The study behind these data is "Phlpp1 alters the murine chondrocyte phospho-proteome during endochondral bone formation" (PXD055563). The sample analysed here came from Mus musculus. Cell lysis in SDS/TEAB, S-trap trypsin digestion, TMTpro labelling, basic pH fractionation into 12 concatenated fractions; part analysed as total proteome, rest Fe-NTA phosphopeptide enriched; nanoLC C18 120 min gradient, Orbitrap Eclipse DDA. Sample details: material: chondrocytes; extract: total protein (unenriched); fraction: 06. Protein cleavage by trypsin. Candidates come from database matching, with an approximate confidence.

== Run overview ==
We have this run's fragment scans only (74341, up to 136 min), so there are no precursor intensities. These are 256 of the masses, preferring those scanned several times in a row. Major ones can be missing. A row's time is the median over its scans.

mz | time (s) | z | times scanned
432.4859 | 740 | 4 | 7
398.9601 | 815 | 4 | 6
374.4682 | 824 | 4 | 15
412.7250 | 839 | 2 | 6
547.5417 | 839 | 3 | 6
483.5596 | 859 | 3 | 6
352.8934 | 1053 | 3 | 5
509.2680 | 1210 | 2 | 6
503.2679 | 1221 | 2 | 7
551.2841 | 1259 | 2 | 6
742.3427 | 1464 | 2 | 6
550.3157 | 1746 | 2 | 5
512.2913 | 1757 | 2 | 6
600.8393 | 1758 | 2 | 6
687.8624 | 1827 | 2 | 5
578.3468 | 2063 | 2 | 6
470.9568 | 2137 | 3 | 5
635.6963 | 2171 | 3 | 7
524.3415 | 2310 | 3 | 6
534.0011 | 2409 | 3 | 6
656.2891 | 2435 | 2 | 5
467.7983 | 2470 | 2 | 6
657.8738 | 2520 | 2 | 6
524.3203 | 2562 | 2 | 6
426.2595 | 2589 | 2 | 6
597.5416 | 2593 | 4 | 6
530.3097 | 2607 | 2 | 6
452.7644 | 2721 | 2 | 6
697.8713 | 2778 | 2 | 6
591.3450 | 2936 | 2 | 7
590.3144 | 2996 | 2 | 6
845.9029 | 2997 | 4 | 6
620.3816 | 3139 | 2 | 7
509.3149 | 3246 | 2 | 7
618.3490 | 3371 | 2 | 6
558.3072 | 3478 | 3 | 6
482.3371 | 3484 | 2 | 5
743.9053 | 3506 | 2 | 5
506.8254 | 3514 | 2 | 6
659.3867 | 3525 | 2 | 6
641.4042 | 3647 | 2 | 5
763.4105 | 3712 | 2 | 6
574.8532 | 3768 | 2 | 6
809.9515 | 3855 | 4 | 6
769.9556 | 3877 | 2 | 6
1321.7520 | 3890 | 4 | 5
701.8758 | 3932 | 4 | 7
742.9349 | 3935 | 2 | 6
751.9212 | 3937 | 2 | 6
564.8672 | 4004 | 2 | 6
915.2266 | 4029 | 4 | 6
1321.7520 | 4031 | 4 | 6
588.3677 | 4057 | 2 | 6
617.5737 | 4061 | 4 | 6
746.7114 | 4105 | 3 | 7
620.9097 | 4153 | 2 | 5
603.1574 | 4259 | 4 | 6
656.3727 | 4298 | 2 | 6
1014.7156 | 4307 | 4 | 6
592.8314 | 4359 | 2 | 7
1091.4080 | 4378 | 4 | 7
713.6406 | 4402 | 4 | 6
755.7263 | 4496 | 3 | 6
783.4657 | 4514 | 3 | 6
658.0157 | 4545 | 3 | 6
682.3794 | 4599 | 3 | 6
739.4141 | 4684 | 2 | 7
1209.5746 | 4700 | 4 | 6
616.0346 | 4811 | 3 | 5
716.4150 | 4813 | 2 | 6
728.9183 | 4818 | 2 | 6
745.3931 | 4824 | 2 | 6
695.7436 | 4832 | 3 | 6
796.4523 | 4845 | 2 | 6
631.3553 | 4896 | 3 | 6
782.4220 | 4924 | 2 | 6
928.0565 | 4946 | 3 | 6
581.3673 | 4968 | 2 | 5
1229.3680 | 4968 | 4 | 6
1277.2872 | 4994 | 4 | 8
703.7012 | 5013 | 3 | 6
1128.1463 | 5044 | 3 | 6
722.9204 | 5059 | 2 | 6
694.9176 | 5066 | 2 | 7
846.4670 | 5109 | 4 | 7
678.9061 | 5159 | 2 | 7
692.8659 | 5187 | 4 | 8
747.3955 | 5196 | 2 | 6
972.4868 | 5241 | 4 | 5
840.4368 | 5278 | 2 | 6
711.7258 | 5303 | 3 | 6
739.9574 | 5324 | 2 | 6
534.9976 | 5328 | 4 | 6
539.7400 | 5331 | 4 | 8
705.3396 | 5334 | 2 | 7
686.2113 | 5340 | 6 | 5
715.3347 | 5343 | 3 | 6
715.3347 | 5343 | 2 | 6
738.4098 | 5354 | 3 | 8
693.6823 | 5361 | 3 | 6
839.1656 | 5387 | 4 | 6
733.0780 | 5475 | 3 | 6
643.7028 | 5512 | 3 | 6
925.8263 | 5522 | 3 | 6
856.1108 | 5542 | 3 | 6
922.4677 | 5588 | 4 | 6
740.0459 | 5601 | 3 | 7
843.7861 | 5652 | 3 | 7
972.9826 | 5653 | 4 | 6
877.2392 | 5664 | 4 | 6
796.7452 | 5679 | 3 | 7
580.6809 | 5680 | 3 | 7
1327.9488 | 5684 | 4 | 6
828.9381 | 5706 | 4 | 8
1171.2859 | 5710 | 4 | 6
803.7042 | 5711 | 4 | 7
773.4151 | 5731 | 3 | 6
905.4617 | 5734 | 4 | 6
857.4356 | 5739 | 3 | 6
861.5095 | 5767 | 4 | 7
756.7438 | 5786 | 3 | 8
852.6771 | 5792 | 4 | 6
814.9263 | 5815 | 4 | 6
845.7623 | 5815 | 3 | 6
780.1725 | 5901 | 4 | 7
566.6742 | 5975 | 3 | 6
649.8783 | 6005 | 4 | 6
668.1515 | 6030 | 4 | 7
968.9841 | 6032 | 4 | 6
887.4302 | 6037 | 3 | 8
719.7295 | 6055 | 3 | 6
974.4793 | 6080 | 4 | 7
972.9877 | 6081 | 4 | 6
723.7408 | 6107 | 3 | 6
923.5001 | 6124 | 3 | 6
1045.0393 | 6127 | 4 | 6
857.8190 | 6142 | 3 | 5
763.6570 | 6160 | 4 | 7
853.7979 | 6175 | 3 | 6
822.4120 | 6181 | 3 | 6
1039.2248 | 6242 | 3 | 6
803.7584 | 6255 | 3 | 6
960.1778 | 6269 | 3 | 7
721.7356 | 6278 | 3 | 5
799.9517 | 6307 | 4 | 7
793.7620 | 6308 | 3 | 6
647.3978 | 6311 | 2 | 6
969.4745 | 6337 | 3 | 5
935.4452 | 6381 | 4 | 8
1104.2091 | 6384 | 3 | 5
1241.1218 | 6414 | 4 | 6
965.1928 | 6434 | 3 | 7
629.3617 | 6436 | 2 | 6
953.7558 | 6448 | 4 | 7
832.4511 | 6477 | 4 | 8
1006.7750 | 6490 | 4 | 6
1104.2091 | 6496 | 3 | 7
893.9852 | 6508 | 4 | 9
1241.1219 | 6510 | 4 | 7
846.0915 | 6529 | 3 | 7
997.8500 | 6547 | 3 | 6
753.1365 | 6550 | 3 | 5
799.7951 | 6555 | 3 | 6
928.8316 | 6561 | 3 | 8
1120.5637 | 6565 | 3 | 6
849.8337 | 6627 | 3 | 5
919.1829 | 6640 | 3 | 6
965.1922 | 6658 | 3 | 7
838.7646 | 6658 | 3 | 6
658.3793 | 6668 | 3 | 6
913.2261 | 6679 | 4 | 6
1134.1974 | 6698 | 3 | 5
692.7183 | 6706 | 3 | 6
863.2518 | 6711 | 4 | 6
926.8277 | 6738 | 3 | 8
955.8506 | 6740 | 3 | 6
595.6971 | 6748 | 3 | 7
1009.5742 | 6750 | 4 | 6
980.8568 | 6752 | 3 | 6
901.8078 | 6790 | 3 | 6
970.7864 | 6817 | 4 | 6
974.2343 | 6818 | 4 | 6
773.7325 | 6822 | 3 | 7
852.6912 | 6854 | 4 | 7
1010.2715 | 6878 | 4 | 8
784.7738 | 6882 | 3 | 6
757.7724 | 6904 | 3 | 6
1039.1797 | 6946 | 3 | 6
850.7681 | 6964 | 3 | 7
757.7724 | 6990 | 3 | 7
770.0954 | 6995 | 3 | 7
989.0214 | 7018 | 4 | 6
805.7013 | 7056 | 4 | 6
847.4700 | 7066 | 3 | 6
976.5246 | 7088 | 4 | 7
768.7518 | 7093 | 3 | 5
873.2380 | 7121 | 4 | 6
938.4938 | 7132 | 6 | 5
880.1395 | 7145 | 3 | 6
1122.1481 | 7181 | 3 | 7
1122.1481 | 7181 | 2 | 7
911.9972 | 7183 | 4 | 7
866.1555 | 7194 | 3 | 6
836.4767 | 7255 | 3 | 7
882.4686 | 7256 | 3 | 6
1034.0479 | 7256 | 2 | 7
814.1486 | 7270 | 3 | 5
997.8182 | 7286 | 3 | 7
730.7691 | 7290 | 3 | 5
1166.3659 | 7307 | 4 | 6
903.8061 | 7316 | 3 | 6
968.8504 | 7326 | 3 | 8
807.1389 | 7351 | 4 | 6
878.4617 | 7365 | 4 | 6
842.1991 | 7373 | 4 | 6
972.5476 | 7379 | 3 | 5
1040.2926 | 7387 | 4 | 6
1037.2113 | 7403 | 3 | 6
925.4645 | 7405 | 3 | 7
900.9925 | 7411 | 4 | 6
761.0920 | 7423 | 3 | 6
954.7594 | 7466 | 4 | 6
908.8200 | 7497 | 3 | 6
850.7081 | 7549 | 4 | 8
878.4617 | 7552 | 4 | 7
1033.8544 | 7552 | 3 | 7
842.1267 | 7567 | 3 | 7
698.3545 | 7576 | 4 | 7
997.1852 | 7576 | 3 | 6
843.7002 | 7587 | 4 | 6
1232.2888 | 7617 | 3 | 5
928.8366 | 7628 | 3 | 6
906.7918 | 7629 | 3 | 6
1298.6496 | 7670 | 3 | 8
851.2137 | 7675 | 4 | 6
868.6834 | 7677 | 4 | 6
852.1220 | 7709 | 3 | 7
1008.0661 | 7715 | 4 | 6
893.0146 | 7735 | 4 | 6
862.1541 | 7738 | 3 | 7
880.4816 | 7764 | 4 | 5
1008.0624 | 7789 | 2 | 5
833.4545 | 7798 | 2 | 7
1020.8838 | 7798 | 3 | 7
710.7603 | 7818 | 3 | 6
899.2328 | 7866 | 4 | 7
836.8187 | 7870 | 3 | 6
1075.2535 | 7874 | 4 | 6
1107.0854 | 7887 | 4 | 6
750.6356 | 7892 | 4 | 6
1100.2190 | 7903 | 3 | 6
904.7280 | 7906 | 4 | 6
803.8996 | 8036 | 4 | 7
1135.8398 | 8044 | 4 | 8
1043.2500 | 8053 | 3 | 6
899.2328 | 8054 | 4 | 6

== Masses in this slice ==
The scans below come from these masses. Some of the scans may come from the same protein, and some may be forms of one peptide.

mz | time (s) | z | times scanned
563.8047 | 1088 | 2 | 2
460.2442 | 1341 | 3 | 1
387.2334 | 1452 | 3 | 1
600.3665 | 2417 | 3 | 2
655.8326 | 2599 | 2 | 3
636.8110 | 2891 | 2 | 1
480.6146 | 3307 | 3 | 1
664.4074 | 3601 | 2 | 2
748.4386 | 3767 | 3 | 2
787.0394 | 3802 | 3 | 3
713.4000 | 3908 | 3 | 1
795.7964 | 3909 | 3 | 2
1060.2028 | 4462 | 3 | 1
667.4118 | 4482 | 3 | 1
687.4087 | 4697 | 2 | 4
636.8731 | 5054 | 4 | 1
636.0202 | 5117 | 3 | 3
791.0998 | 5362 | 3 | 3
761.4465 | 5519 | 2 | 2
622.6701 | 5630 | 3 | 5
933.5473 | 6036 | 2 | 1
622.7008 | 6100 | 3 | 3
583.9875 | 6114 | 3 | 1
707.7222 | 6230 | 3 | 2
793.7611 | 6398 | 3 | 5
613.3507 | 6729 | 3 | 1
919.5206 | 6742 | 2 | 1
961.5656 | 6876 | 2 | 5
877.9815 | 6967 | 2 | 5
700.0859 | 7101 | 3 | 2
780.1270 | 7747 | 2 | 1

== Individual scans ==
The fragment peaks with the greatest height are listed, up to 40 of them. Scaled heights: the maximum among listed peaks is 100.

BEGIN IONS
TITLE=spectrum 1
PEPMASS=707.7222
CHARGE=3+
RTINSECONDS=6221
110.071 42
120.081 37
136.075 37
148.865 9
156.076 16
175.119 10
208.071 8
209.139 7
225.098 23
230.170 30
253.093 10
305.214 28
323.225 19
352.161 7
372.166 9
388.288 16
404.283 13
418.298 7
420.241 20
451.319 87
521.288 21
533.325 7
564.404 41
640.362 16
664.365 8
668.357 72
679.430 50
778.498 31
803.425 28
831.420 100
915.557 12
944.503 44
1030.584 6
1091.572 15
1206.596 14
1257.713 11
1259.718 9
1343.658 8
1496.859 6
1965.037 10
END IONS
Fragment matches:
831.420  b4
451.319  y1
668.357  b3
679.430  y3
944.503  b5
110.071  imm H
564.404  y2
120.081  imm F
136.075  imm Y
778.498  y4
305.214  whole tag
803.425  a4
225.098  int. N[+0.9840]H-CO
521.288  b2
420.241  b1
640.362  a3
1091.572  b6
1206.596  b7
915.557  y5
253.093  int. N[+0.9840]H
1343.658  b8
352.161  int. N[+0.9840]HV
1030.584  y6
What it could be:
- [+304.2071]-DTFYIFN[+0.9840]HVDIK[+304.2071] (prob. 0.99)

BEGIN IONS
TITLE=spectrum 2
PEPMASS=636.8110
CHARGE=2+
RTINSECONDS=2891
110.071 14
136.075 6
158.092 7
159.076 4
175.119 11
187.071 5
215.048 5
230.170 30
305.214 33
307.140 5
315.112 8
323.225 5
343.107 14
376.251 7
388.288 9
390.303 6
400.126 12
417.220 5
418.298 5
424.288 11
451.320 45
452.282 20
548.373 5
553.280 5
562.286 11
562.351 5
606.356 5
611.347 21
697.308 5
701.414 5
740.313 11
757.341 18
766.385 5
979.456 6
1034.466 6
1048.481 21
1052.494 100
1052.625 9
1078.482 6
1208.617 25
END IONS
Fragment matches:
305.214  whole tag
452.282  b1
757.341  y7-CH4SO
175.119  y1
424.288  a1
158.092  y1-NH3
766.385  b4
606.356  b3
What it could be:
- [+304.2071]-FPGC[+57.0215]M[+15.9949]QGR (prob. 0.90)

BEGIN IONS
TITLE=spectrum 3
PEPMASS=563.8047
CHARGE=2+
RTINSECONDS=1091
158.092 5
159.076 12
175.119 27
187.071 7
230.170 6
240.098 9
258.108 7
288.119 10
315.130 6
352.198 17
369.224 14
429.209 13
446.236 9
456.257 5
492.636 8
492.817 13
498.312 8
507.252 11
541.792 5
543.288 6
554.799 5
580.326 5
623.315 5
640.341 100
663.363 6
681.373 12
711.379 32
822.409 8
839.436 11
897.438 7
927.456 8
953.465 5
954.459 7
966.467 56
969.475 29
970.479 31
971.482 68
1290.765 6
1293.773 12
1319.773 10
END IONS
Fragment matches:
175.119  y1
429.209  y4-NH3
681.373  b4
446.236  y4
663.363  b4-H2O
158.092  y1-NH3
554.799  prec-H2O++
580.326  b3
What it could be:
- [+304.2071]-STSTPSSR (prob. 0.90)

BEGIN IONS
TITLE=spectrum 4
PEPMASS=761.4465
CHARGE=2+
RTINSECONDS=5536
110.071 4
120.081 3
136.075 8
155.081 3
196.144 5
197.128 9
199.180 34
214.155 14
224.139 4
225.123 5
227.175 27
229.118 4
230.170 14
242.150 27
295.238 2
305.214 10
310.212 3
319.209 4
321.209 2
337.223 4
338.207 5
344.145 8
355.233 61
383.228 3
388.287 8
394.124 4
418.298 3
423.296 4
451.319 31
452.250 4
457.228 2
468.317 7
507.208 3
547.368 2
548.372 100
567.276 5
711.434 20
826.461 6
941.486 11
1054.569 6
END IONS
Fragment matches:
548.372  y2
355.233  b3
199.180  a2
451.319  y1
242.150  int. IQ
227.175  b2
711.434  y3
214.155  int. IQ-CO
941.486  y5
305.214  whole tag
344.145  int. LDD
136.075  imm Y
468.317  b4
1054.569  y6
826.461  y4
338.207  b3-NH3
394.124  int. DDY
337.223  b3-H2O
229.118  int. LD
507.208  int. LDDY
457.228  int. LLDD
What it could be:
- IIQLLDDYPK[+304.2071] (prob. 0.99)

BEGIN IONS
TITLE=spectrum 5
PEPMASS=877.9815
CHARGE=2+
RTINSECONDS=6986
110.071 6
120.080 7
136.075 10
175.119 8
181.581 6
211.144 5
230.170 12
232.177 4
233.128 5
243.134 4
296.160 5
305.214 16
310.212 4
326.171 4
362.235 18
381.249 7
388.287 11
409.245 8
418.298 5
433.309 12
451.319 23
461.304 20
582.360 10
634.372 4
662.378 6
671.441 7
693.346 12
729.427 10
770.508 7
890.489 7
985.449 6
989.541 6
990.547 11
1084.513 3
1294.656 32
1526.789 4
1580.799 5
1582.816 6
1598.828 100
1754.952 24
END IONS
Fragment matches:
1294.656  y10
1754.952  prec
461.304  b2
362.235  b1
305.214  whole tag
693.346  y5
433.309  a2
136.075  imm Y
175.119  y1
120.080  imm F
671.441  b4
770.508  b5
985.449  y7
310.212  int. VPL
1084.513  y8
What it could be:
- [+304.2071]-GVPLVYEAFNWR (prob. 0.99)

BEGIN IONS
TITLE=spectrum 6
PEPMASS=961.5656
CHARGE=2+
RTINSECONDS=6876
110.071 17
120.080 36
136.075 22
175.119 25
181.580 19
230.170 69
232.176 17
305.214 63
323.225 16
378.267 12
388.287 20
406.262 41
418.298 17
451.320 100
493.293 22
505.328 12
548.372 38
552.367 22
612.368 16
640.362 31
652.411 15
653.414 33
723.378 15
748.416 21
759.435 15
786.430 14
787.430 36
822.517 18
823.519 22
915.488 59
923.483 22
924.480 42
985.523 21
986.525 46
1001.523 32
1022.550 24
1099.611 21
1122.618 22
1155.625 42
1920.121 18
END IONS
Fragment matches:
451.320  y1
305.214  whole tag
915.488  b5
986.525  b6
406.262  b1
120.080  imm F
787.430  b4
653.414  y3
640.362  b3
493.293  b2
552.367  y2
823.519  y5
1099.611  b7
612.368  a3
759.435  a4
378.267  a1
What it could be:
- [+304.2071]-TSFFQALGITTK[+304.2071] (prob. 0.99)

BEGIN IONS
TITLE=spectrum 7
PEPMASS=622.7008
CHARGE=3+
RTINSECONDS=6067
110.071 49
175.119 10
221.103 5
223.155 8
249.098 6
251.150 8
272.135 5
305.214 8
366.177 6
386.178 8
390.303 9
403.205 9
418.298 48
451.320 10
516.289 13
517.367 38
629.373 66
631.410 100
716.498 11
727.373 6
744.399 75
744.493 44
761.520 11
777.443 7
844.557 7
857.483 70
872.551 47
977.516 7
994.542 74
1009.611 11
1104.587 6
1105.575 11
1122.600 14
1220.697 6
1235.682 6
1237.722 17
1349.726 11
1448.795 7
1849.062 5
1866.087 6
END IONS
Fragment matches:
631.410  b3
744.399  y6
994.542  y8
857.483  y7
629.373  y5
110.071  imm H
418.298  b1
872.551  b5
744.493  b4
517.367  b2
1237.722  b8
1122.600  y9
516.289  y4
1009.611  b6
716.498  a4
1349.726  y11
1105.575  y9-NH3
175.119  y1
390.303  a1
403.205  y3
223.155  int. HL-CO
386.178  y3-NH3
251.150  int. HL
305.214  whole tag
844.557  a5
1448.795  y12
977.516  y8-NH3
1104.587  y9-H2O
1866.087  prec
727.373  y6-NH3
1235.682  y10
1220.697  b8-NH3
366.177  int. HLD
272.135  y2-NH3
What it could be:
- [+304.2071]-LVNLQHLDLLNNR (prob. 0.99)

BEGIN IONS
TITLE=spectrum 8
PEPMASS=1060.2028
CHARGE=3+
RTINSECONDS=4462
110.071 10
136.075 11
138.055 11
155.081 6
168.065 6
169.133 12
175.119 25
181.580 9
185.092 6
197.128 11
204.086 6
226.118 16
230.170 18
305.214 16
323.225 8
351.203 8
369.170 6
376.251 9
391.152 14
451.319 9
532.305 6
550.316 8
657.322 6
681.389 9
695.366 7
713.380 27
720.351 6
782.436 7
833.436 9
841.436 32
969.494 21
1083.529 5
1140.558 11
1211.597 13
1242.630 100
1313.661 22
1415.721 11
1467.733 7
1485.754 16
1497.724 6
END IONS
Fragment matches:
1242.630  y11
841.436  b5
713.380  b4
175.119  y1
1313.661  y12
969.494  b6
1485.754  y14
226.118  int. PQ
305.214  whole tag
1211.597  b10
169.133  int. PV-CO
197.128  int. PV
136.075  imm Y
1140.558  b9
833.436  y7
376.251  b1
550.316  b3
695.366  b4-H2O
1467.733  y14-H2O
532.305  b3-H2O
185.092  int. PS
1497.724  b13
720.351  y6
1083.529  b8
What it could be:
- [+304.2071]-ASSYQQGGGATANPVATAPSPQLSSEIER (prob. 0.99)

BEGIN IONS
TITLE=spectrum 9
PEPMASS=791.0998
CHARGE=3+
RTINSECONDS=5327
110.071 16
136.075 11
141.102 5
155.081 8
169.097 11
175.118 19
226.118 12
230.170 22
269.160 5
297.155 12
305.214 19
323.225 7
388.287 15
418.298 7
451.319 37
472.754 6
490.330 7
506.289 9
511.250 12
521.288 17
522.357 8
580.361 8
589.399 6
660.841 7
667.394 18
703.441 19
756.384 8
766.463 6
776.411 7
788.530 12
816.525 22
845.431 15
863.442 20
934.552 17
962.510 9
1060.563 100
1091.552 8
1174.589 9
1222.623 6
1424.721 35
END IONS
Fragment matches:
451.319  y1
863.442  b5
305.214  whole tag
845.431  b5-H2O
962.510  b6
1174.589  b8-H2O
1091.552  b7
522.357  y2
776.411  b4
418.298  b1
What it could be:
- [+304.2071]-LQDDSVETVTSIEQAK[+304.2071] (prob. 0.90)

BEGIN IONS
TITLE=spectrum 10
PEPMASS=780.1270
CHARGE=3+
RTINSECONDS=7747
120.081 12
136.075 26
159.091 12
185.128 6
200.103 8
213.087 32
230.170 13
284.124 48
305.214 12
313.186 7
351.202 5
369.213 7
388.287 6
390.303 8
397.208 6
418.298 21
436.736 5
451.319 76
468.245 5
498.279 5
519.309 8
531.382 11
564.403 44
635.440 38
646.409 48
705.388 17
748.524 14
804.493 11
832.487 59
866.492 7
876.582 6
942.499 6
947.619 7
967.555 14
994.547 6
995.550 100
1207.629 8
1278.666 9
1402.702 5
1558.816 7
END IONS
Fragment matches:
995.550  b5
451.319  y1
832.487  b4
646.409  b3
284.124  int. PDA
564.403  y2
635.440  y3
213.087  int. PD
136.075  imm Y
418.298  b1
967.555  a5
748.524  y4
159.091  imm W
305.214  whole tag
804.493  a4
531.382  b2
1278.666  b8
200.103  int. AQ
390.303  a1
1207.629  b7
947.619  y6
313.186  int. IAQ
876.582  y5
185.128  int. AI
397.208  int. PDAI
468.245  int. PDAIA
What it could be:
- [+304.2071]-IIDWYPDAIAQLALK[+304.2071] (prob. 0.99)

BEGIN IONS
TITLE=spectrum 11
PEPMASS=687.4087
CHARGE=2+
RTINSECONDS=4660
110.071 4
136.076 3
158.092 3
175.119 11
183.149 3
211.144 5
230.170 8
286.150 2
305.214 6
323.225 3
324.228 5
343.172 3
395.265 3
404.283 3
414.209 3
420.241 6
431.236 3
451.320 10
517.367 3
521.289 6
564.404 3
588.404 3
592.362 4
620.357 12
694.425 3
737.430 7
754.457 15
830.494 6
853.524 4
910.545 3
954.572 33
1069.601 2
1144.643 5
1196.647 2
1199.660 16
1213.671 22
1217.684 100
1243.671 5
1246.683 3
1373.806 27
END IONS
Fragment matches:
954.572  y10
1373.806  prec
754.457  y8
620.357  b3
175.119  y1
737.430  y8-NH3
830.494  b5
420.241  b1
521.289  b2
305.214  whole tag
324.228  int. PLL
853.524  y9
592.362  a3
431.236  y5
395.265  int. PLLA
158.092  y1-NH3
414.209  y5-NH3
343.172  y4-NH3
286.150  y3-NH3
What it could be:
- [+304.2071]-DTVPLLAGGAR (prob. 0.99)

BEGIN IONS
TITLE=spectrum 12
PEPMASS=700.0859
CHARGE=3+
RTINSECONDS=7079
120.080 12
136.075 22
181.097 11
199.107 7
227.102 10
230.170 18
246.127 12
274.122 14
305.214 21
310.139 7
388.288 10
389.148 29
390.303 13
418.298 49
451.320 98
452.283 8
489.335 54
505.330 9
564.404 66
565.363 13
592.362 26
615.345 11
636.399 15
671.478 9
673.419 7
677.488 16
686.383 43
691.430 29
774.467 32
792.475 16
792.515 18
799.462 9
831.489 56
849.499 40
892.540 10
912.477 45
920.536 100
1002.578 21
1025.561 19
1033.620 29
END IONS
Fragment matches: none
What it could be: unknown

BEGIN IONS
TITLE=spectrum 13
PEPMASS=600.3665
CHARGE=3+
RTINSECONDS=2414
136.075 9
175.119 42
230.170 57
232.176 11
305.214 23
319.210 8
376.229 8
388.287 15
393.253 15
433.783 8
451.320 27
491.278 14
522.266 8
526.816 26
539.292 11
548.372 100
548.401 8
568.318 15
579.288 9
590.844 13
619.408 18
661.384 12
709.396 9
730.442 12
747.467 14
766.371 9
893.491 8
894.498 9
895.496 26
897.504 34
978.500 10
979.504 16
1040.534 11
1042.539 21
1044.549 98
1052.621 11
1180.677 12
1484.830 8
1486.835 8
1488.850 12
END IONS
Fragment matches:
548.372  y2
451.320  y1
526.816  b4++
305.214  whole tag
619.408  y3
747.467  y4
590.844  b5++
730.442  y4-NH3
1180.677  b5
1052.621  b4
433.783  b2++
What it could be:
- [+304.2071]-K[+304.2071]EAN[+0.9840]QAPK[+304.2071] (prob. 0.98)

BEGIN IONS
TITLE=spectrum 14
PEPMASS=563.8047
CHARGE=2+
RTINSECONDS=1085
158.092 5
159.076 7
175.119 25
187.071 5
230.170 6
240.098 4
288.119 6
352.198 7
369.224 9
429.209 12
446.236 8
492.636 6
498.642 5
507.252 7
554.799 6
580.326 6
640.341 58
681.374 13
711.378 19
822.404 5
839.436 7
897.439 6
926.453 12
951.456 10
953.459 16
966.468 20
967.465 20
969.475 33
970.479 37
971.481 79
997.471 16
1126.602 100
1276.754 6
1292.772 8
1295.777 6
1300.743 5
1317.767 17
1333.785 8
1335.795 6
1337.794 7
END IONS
The same precursor as scan 3 and at about the same time. Recurring here: scan 3's b3, b4, y1 and y4.
Fragment matches:
1126.602  prec
175.119  y1
681.374  b4
429.209  y4-NH3
446.236  y4
554.799  prec-H2O++
580.326  b3
158.092  y1-NH3
What it could be:
- [+304.2071]-STSTPSSR (prob. 0.90)

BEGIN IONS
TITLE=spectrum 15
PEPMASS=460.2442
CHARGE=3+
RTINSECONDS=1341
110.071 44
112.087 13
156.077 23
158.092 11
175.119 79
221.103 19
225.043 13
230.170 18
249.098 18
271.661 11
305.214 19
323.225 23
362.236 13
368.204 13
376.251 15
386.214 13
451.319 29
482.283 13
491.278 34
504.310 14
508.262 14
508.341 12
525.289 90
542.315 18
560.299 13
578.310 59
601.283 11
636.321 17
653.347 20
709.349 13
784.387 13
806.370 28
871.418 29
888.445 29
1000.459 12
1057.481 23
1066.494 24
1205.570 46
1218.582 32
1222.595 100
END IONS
Fragment matches:
525.289  y4-NH3
175.119  y1
578.310  b3
491.278  b2
871.418  y7-NH3
888.445  y7
653.347  y5-NH3
305.214  whole tag
542.315  y4
560.299  b3-H2O
112.087  imm R-NH3
362.236  b1
784.387  y6-NH3
709.349  b4
368.204  int. PNR
1000.459  y8-NH3
158.092  y1-NH3
271.661  y4++
What it could be:
- [+304.2071]-GESMQPNRR (prob. 0.99)

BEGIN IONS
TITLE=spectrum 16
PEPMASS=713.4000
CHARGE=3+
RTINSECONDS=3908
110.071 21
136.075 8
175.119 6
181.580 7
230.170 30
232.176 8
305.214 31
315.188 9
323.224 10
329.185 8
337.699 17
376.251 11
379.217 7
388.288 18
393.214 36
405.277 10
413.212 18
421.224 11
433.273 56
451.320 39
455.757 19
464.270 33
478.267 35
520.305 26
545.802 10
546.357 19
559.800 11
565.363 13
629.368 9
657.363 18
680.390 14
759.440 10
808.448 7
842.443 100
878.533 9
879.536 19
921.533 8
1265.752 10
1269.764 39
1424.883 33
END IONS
Fragment matches:
842.443  b5
451.320  y1
393.214  b4++
478.267  b6++
305.214  whole tag
520.305  b2
110.071  imm H
657.363  b3
413.212  b5-NH3++
680.390  y3
565.363  y2
559.800  b7++
629.368  a3
921.533  y5
136.075  imm Y
329.185  b3++
808.448  y4
What it could be:
- [+304.2071]-TNHQGIYVLQDNK[+304.2071] (prob. 0.99)

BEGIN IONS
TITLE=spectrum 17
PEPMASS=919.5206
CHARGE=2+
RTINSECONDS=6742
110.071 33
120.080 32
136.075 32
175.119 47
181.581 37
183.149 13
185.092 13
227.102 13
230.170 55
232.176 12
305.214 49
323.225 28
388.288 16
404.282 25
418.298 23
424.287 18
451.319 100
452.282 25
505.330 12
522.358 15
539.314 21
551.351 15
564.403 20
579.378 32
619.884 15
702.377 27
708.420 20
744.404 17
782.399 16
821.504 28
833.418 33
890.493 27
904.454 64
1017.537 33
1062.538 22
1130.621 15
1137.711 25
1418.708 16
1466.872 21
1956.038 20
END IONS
Fragment matches:
451.319  y1
904.454  b5
305.214  whole tag
833.418  b4
1017.537  b6
120.080  imm F
136.075  imm Y
579.378  y3
821.504  y5
702.377  b3
452.282  b1
539.314  b2
708.420  y4
424.287  a1
1130.621  b7
522.358  y2
505.330  y2-NH3
What it could be:
- [+304.2071]-FSYMAIIEGAK[+304.2071] (prob. 0.99)

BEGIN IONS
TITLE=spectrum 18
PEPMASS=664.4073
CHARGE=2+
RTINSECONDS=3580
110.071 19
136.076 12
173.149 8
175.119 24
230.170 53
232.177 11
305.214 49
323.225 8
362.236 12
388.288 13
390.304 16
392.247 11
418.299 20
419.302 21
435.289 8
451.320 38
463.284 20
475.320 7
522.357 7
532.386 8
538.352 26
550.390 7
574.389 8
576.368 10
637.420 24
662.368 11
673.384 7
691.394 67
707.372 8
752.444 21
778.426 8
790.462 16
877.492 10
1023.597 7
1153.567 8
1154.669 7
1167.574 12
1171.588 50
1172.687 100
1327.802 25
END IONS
Fragment matches:
691.394  b4
305.214  whole tag
451.320  y1
538.352  y2
1327.802  prec
637.420  y3
752.444  y4
463.284  b2
790.462  b5
362.236  b1
576.368  b3
877.492  b6
435.289  a2
673.384  b4-H2O
What it could be:
- [+304.2071]-GTIDVSK[+304.2071] (prob. 0.99)

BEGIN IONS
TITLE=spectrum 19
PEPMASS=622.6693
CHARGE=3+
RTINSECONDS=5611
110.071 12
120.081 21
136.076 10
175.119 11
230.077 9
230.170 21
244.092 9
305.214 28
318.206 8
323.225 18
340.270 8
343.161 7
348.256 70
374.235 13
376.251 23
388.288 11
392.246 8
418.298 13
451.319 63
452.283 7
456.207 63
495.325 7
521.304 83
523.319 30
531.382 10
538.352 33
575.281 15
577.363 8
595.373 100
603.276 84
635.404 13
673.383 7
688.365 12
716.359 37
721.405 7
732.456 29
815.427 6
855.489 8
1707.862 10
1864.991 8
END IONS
Fragment matches:
595.373  y3
603.276  b2
456.207  b1
451.319  y1
716.359  b3
538.352  y2
305.214  whole tag
120.081  imm F
575.281  a2
688.365  a3
230.077  int. DN
244.092  int. GAD
577.363  y3-H2O
343.161  int. VGAD
815.427  b4
What it could be:
- [+304.2071]-C[+47.9847]FIVGADNVGSK[+304.2071] (prob. 0.90)

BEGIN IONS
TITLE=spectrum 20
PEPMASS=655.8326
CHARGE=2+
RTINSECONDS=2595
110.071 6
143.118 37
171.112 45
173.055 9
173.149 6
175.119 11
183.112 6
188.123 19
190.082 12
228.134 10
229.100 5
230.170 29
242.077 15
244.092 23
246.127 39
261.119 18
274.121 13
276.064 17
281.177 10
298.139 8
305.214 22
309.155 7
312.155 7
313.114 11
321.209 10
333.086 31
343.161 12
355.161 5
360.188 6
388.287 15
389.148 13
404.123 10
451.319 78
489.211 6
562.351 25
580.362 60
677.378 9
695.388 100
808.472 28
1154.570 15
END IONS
Fragment matches:
695.388  y3
451.319  y1
580.362  y2
171.112  b2
246.127  int. C[+57.0215]L-CO
143.118  a2
333.086  int. GDC[+57.0215]
808.472  y4
562.351  y2-H2O
244.092  int. AGD
305.214  whole tag
276.064  int. DC[+57.0215]
274.121  int. C[+57.0215]L
389.148  int. DC[+57.0215]L
343.161  b4
228.134  b3
404.123  int. AGDC[+57.0215]
677.378  y3-H2O
173.055  int. GD
What it could be:
- VAGDC[+57.0215]LDEK[+304.2071] (prob. 0.99)

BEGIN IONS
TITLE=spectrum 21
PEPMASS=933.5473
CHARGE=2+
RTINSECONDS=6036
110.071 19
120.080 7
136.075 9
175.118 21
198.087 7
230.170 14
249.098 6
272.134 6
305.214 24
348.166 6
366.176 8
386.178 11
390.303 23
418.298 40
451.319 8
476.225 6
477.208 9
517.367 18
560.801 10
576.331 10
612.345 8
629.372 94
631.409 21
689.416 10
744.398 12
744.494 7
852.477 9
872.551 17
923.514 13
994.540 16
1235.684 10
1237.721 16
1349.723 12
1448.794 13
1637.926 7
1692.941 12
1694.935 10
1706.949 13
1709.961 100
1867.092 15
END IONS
Same neutral mass as scan 7, in a different charge state. The peaks in common include that scan's b8, y1, y5, y6, y8, y10, y11 and y12.
Fragment matches:
629.372  y5
418.298  b1
305.214  whole tag
390.303  a1
631.409  b3
175.118  y1
110.071  imm H
517.367  b2
872.551  b5
1237.721  b8
994.540  y8
1448.794  y12
744.398  y6
1349.723  y11
386.178  y3-NH3
1235.684  y10
366.176  int. HLD
612.345  y5-NH3
744.494  b4
272.134  y2-NH3
What it could be:
- [+304.2071]-LVNLQHLDLLNNR (prob. 0.99)

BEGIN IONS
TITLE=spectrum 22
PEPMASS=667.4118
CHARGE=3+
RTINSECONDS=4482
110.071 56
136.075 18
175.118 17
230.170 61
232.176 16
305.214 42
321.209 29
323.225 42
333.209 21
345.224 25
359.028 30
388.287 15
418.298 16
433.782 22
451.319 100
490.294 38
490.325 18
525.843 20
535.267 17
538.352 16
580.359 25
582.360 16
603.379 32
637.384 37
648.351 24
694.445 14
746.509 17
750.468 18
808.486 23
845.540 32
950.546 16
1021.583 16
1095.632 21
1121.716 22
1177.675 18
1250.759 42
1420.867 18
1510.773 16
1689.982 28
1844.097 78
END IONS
Fragment matches:
451.319  y1
1250.759  b6
305.214  whole tag
637.384  y3
580.359  y2
433.782  b2++
1121.716  b5
525.843  b4++
750.468  y4
490.325  b3++
1420.867  b8
950.546  y6
1021.583  y7
What it could be:
- [+304.2071]-K[+304.2071]EIAAELGEK[+304.2071] (prob. 0.99)

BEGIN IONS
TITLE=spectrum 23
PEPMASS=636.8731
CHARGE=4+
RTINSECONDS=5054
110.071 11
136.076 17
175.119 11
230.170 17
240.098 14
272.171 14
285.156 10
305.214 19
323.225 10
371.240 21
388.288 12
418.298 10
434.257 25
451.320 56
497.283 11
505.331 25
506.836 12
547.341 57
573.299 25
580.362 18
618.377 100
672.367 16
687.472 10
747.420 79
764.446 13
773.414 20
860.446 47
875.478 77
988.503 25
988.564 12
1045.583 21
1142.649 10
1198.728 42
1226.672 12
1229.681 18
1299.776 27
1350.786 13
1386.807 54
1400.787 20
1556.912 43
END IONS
Fragment matches:
618.377  b3
747.420  b4
875.478  b5
547.341  b2
451.320  y1
1386.807  y7
1556.912  y9
1198.728  y5
1299.776  y6
434.257  b1
1045.583  b7
305.214  whole tag
580.362  y2
506.836  y3++
988.564  b6
What it could be:
- [+304.2071]-ELAEQLGLSTGEK[+304.2071]EK[+304.2071] (prob. 0.99)

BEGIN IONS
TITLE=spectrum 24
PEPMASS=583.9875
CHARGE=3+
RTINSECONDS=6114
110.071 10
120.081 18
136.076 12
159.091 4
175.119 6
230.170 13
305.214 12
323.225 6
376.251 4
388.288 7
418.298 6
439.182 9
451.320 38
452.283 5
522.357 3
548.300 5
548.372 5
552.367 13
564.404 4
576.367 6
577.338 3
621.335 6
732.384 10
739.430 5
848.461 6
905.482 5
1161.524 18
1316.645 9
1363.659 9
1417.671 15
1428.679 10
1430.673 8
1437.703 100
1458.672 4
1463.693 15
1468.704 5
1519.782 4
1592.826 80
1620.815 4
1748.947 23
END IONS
Fragment matches:
120.081  imm F
305.214  whole tag
732.384  b4
175.119  y1
848.461  y7
621.335  y5
905.482  y8
What it could be:
- [+304.2071]-PSENLGQVLFGER (prob. 0.80)

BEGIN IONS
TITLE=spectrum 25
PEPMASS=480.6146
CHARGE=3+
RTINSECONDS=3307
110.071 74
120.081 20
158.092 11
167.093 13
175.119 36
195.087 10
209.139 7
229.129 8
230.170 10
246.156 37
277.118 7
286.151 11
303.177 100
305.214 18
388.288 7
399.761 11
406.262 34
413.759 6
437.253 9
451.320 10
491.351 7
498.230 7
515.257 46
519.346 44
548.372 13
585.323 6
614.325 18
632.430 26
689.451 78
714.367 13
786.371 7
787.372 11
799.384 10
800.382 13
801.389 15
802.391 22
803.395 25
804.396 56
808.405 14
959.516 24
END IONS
Fragment matches:
303.177  y2
689.451  b4
110.071  imm H
515.257  y4
519.346  b2
175.119  y1
406.262  b1
632.430  b3
614.325  y5
305.214  whole tag
808.405  y7
167.093  int. GH-CO
158.092  y1-NH3
286.151  y2-NH3
195.087  int. GH
491.351  a2
498.230  y4-NH3
413.759  b5++
What it could be:
- [+304.2071]-TLIGHVPDQR (prob. 0.99)

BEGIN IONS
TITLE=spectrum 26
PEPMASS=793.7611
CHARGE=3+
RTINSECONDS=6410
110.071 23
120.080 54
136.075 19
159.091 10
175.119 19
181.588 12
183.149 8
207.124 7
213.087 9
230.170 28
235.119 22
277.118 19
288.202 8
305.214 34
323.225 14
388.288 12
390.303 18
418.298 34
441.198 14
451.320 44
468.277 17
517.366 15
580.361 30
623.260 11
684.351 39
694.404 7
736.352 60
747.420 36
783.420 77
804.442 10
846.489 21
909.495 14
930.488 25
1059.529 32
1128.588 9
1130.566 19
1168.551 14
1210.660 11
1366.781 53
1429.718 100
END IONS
Fragment matches:
783.420  b4
120.080  imm F
451.320  y1
684.351  b3
305.214  whole tag
1059.529  b6
580.361  y2
930.488  b5
1130.566  b7
136.075  imm Y
468.277  b1
909.495  y5
694.404  y3
What it could be:
- [+304.2071]-YSEVFEAINITNNEK[+304.2071] (prob. 0.99)

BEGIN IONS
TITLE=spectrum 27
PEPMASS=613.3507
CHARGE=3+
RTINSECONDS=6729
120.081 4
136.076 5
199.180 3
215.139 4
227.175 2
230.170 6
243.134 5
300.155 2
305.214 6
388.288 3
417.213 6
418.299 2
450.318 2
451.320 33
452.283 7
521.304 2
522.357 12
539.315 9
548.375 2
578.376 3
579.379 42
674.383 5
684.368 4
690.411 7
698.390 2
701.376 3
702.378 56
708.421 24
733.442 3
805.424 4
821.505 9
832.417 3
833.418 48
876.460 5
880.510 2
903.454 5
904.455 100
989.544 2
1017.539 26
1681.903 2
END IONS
Same neutral mass as scan 17, in a different charge state and at about the same time. The peaks in common include that scan's b4, b5, b6, y1, y2, y3, y4 and y5.
Fragment matches:
904.455  b5
702.378  b3
833.418  b4
579.379  y3
451.320  y1
1017.539  b6
708.421  y4
522.357  y2
539.315  b2
821.505  y5
690.411  y4-H2O
452.283  b1
305.214  whole tag
876.460  a5
136.076  imm Y
674.383  a3
243.134  int. IE
684.368  b3-H2O
805.424  a4
215.139  int. IE-CO
120.081  imm F
199.180  int. II-CO
989.544  a6
521.304  b2-H2O
300.155  int. IEG
227.175  int. II
What it could be:
- [+304.2071]-FSYMAIIEGAK[+304.2071] (prob. 0.99)

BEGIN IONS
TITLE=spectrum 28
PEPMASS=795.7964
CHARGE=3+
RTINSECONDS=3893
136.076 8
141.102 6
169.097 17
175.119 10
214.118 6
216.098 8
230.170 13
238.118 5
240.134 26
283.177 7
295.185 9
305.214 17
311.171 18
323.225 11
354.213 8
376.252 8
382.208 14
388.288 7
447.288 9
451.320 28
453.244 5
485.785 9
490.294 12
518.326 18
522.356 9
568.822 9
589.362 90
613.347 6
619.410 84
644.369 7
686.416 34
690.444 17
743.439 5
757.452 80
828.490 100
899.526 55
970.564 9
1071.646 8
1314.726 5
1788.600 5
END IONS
Fragment matches:
828.490  b7
589.362  b4
619.410  y3
757.452  b6
899.526  b8
686.416  b5
451.320  y1
240.134  int. AAP
311.171  int. AAAP
518.326  b3
690.444  y4
169.097  int. AP
305.214  whole tag
382.208  int. PAAAA
447.288  b2
970.564  b9
522.356  y2
1071.646  y9
376.252  b1
141.102  int. AP-CO
214.118  int. AAA
1314.726  b13
453.244  int. PAAAAA
What it could be:
- [+304.2071]-AAAAPAAAATTAAPAAAAAPAK[+304.2071] (prob. 0.99)

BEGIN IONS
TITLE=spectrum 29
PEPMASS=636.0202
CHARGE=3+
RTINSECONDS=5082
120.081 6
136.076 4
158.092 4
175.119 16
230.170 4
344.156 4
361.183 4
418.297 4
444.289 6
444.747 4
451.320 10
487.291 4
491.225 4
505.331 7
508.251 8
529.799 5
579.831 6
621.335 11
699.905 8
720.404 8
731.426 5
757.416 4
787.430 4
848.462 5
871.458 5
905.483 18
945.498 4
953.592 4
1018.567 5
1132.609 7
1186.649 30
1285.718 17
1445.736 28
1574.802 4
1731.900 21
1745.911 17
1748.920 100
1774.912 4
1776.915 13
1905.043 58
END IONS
Fragment matches:
1186.649  b8
1445.736  y13
905.483  y8
1285.718  b9
175.119  y1
621.335  y5
508.251  y4
720.404  y6
699.905  b10++
1132.609  y10
120.081  imm F
1018.567  y9
871.458  b5-NH3
529.799  b7++
848.462  y7
491.225  y4-NH3
344.156  y3-NH3
444.747  b5++
158.092  y1-NH3
361.183  y3
757.416  b4-NH3
What it could be:
- [+304.2071]-RPSENLGQVLFGER (prob. 0.99)

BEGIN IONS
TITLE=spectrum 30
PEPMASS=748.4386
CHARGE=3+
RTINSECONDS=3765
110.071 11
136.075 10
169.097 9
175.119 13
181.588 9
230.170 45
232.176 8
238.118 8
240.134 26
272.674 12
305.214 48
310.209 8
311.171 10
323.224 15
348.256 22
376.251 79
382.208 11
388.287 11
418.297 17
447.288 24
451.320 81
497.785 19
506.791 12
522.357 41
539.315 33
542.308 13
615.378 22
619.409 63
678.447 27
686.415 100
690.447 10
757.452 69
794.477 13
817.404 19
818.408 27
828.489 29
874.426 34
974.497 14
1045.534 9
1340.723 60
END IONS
Against scan 28, the neutral mass is about 142.07 Da lighter. The peaks in common include scan 28's b1, b2, y1, y2, y3 and y4. Shifted by that mass: scan 28's b6 to 615.378 (b4 here), b7 to 686.415 (b5 here), b8 to 757.452 (b6 here), b9 to 828.489 (b7 here).
Fragment matches:
686.415  b5
451.320  y1
376.251  b1
757.452  b6
619.409  y3
305.214  whole tag
522.357  y2
828.489  b7
240.134  int. APA
447.288  b2
348.256  a1
615.378  b4
382.208  int. PAAAA
690.447  y4
311.171  int. APAA
169.097  int. AP
310.209  y3++
What it could be:
- [+304.2071]-AAPAAAATTAAPAAAAAPAK[+304.2071] (prob. 0.99)

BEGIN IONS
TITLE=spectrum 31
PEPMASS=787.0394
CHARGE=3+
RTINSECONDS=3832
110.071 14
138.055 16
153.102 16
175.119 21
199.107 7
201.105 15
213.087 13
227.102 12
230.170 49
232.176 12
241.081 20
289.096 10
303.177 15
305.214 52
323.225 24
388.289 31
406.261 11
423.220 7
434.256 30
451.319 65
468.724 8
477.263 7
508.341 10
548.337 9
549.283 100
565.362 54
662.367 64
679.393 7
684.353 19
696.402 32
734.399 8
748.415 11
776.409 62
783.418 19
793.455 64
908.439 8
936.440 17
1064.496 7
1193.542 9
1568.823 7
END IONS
Fragment matches:
549.283  b2
451.319  y1
793.455  y4
662.367  b3
776.409  b4
565.362  y2
305.214  whole tag
696.402  y3
434.256  b1
936.440  b5
213.087  int. DP
406.261  a1
748.415  a4
289.096  int. C[+57.0215]Q
1193.542  b7
548.337  y2-NH3
908.439  a5
1064.496  b6
What it could be:
- [+304.2071]-EDLNC[+57.0215]QEEEDPMNK[+304.2071] (prob. 0.99)

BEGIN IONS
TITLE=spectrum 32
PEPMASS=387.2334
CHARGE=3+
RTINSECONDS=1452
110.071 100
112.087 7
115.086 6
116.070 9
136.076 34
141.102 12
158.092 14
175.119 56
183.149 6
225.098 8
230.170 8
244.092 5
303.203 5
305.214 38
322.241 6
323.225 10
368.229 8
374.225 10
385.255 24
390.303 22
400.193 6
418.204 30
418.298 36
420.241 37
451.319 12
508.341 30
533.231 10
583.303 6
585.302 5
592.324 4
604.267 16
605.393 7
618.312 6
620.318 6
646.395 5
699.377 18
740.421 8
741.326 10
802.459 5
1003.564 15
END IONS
Fragment matches:
175.119  y1
305.214  whole tag
385.255  y3
699.377  y6
158.092  y1-NH3
368.229  y3-NH3
112.087  imm R-NH3
646.395  b3
What it could be:
- [+304.2071]-RGQEPLR (prob. 0.98)

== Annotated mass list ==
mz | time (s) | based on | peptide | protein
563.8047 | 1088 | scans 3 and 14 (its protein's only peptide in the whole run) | [+304.2071]-STSTPSSR | Pcnt (rests on one peptide)
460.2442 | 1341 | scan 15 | [+304.2071]-GESMQPNRR | Eif3g
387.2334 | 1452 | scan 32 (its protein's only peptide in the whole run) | [+304.2071]-RGQEPLR | Bcl2l13 (rests on one peptide)
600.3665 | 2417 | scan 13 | [+304.2071]-K[+304.2071]EAN[+0.9840]QAPK[+304.2071] | Lrrc59
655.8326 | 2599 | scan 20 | VAGDC[+57.0215]LDEK[+304.2071] | Lrrc59
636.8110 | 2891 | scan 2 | [+304.2071]-FPGC[+57.0215]M[+15.9949]QGR | Pck2
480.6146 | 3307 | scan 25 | [+304.2071]-TLIGHVPDQR | Pck2
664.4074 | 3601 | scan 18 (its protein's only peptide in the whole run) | [+304.2071]-GTIDVSK[+304.2071] | Pold2 (rests on one peptide)
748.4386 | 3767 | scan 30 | [+304.2071]-AAPAAAATTAAPAAAAAPAK[+304.2071] | Rplp0
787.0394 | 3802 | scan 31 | [+304.2071]-EDLNC[+57.0215]QEEEDPMNK[+304.2071] | Eif3g
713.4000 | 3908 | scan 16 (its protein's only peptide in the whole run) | [+304.2071]-TNHQGIYVLQDNK[+304.2071] | Trappc6b (rests on one peptide)
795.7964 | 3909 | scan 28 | [+304.2071]-AAAAPAAAATTAAPAAAAAPAK[+304.2071] | Rplp0
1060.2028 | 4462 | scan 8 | [+304.2071]-ASSYQQGGGATANPVATAPSPQLSSEIER | Cbl
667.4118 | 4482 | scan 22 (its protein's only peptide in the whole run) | [+304.2071]-K[+304.2071]EIAAELGEK[+304.2071] | Nop9 (rests on one peptide)
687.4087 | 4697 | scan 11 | [+304.2071]-DTVPLLAGGAR | Pck2
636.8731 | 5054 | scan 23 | [+304.2071]-ELAEQLGLSTGEK[+304.2071]EK[+304.2071] | Eif3g
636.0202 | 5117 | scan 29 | [+304.2071]-RPSENLGQVLFGER | Tm9sf2
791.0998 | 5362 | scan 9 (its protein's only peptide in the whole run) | [+304.2071]-LQDDSVETVTSIEQAK[+304.2071] | Fntb (rests on one peptide)
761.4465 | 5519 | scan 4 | IIQLLDDYPK[+304.2071] | Rplp0
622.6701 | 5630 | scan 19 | [+304.2071]-C[+47.9847]FIVGADNVGSK[+304.2071] | Rplp0
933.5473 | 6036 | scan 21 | [+304.2071]-LVNLQHLDLLNNR | Lrrc59
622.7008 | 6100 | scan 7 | [+304.2071]-LVNLQHLDLLNNR | Lrrc59
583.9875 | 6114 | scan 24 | [+304.2071]-PSENLGQVLFGER (uncertain) | Tm9sf2, if the peptide is right
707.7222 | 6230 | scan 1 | [+304.2071]-DTFYIFN[+0.9840]HVDIK[+304.2071] | Tm9sf2
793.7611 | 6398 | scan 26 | [+304.2071]-YSEVFEAINITNNEK[+304.2071] | Csnk2a1
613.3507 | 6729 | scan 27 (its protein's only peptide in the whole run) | [+304.2071]-FSYMAIIEGAK[+304.2071] | Ptpn2 (rests on one peptide)
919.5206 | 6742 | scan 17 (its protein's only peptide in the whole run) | [+304.2071]-FSYMAIIEGAK[+304.2071] | Ptpn2 (rests on one peptide)
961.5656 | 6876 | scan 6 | [+304.2071]-TSFFQALGITTK[+304.2071] | Rplp0
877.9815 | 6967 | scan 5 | [+304.2071]-GVPLVYEAFNWR | Pck2
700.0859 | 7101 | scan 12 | not assigned | -
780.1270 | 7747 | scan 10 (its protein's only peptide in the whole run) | [+304.2071]-IIDWYPDAIAQLALK[+304.2071] | gag-pol (rests on one peptide)

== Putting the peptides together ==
- Scans 1 and 29: 2 peptides of Transmembrane 9 superfamily member 2 (Tm9sf2, P58021). These scans cover residues 90-103 and 203-214 of its 662 residues. Scan 24 may belong here too.
- Scans 2, 5, 11 and 25: 4 peptides of Phosphoenolpyruvate carboxykinase [GTP], mitochondrial (Pck2, Q8BH04). These scans cover residues 118-128, 148-155, 235-244 and 458-469 of its 640 residues.
- Scans 4, 6, 19, 28 and 30: 5 peptides of Large ribosomal subunit protein uL10 (Rplp0, P14869). These scans cover residues 17-38, 135-146 and 276-297 of its 317 residues.
- Scans 7, 13, 20 and 21: 3 peptides of Leucine-rich repeat-containing protein 59 (Lrrc59, Q922Q8). These scans cover residues 84-96, 127-135 and 219-226 of its 307 residues.
- Scans 15, 23 and 31: 3 peptides of Eukaryotic translation initiation factor 3 subunit G (Eif3g, Q9Z1D1). These scans cover residues 135-148, 181-195 and 226-234 of its 320 residues.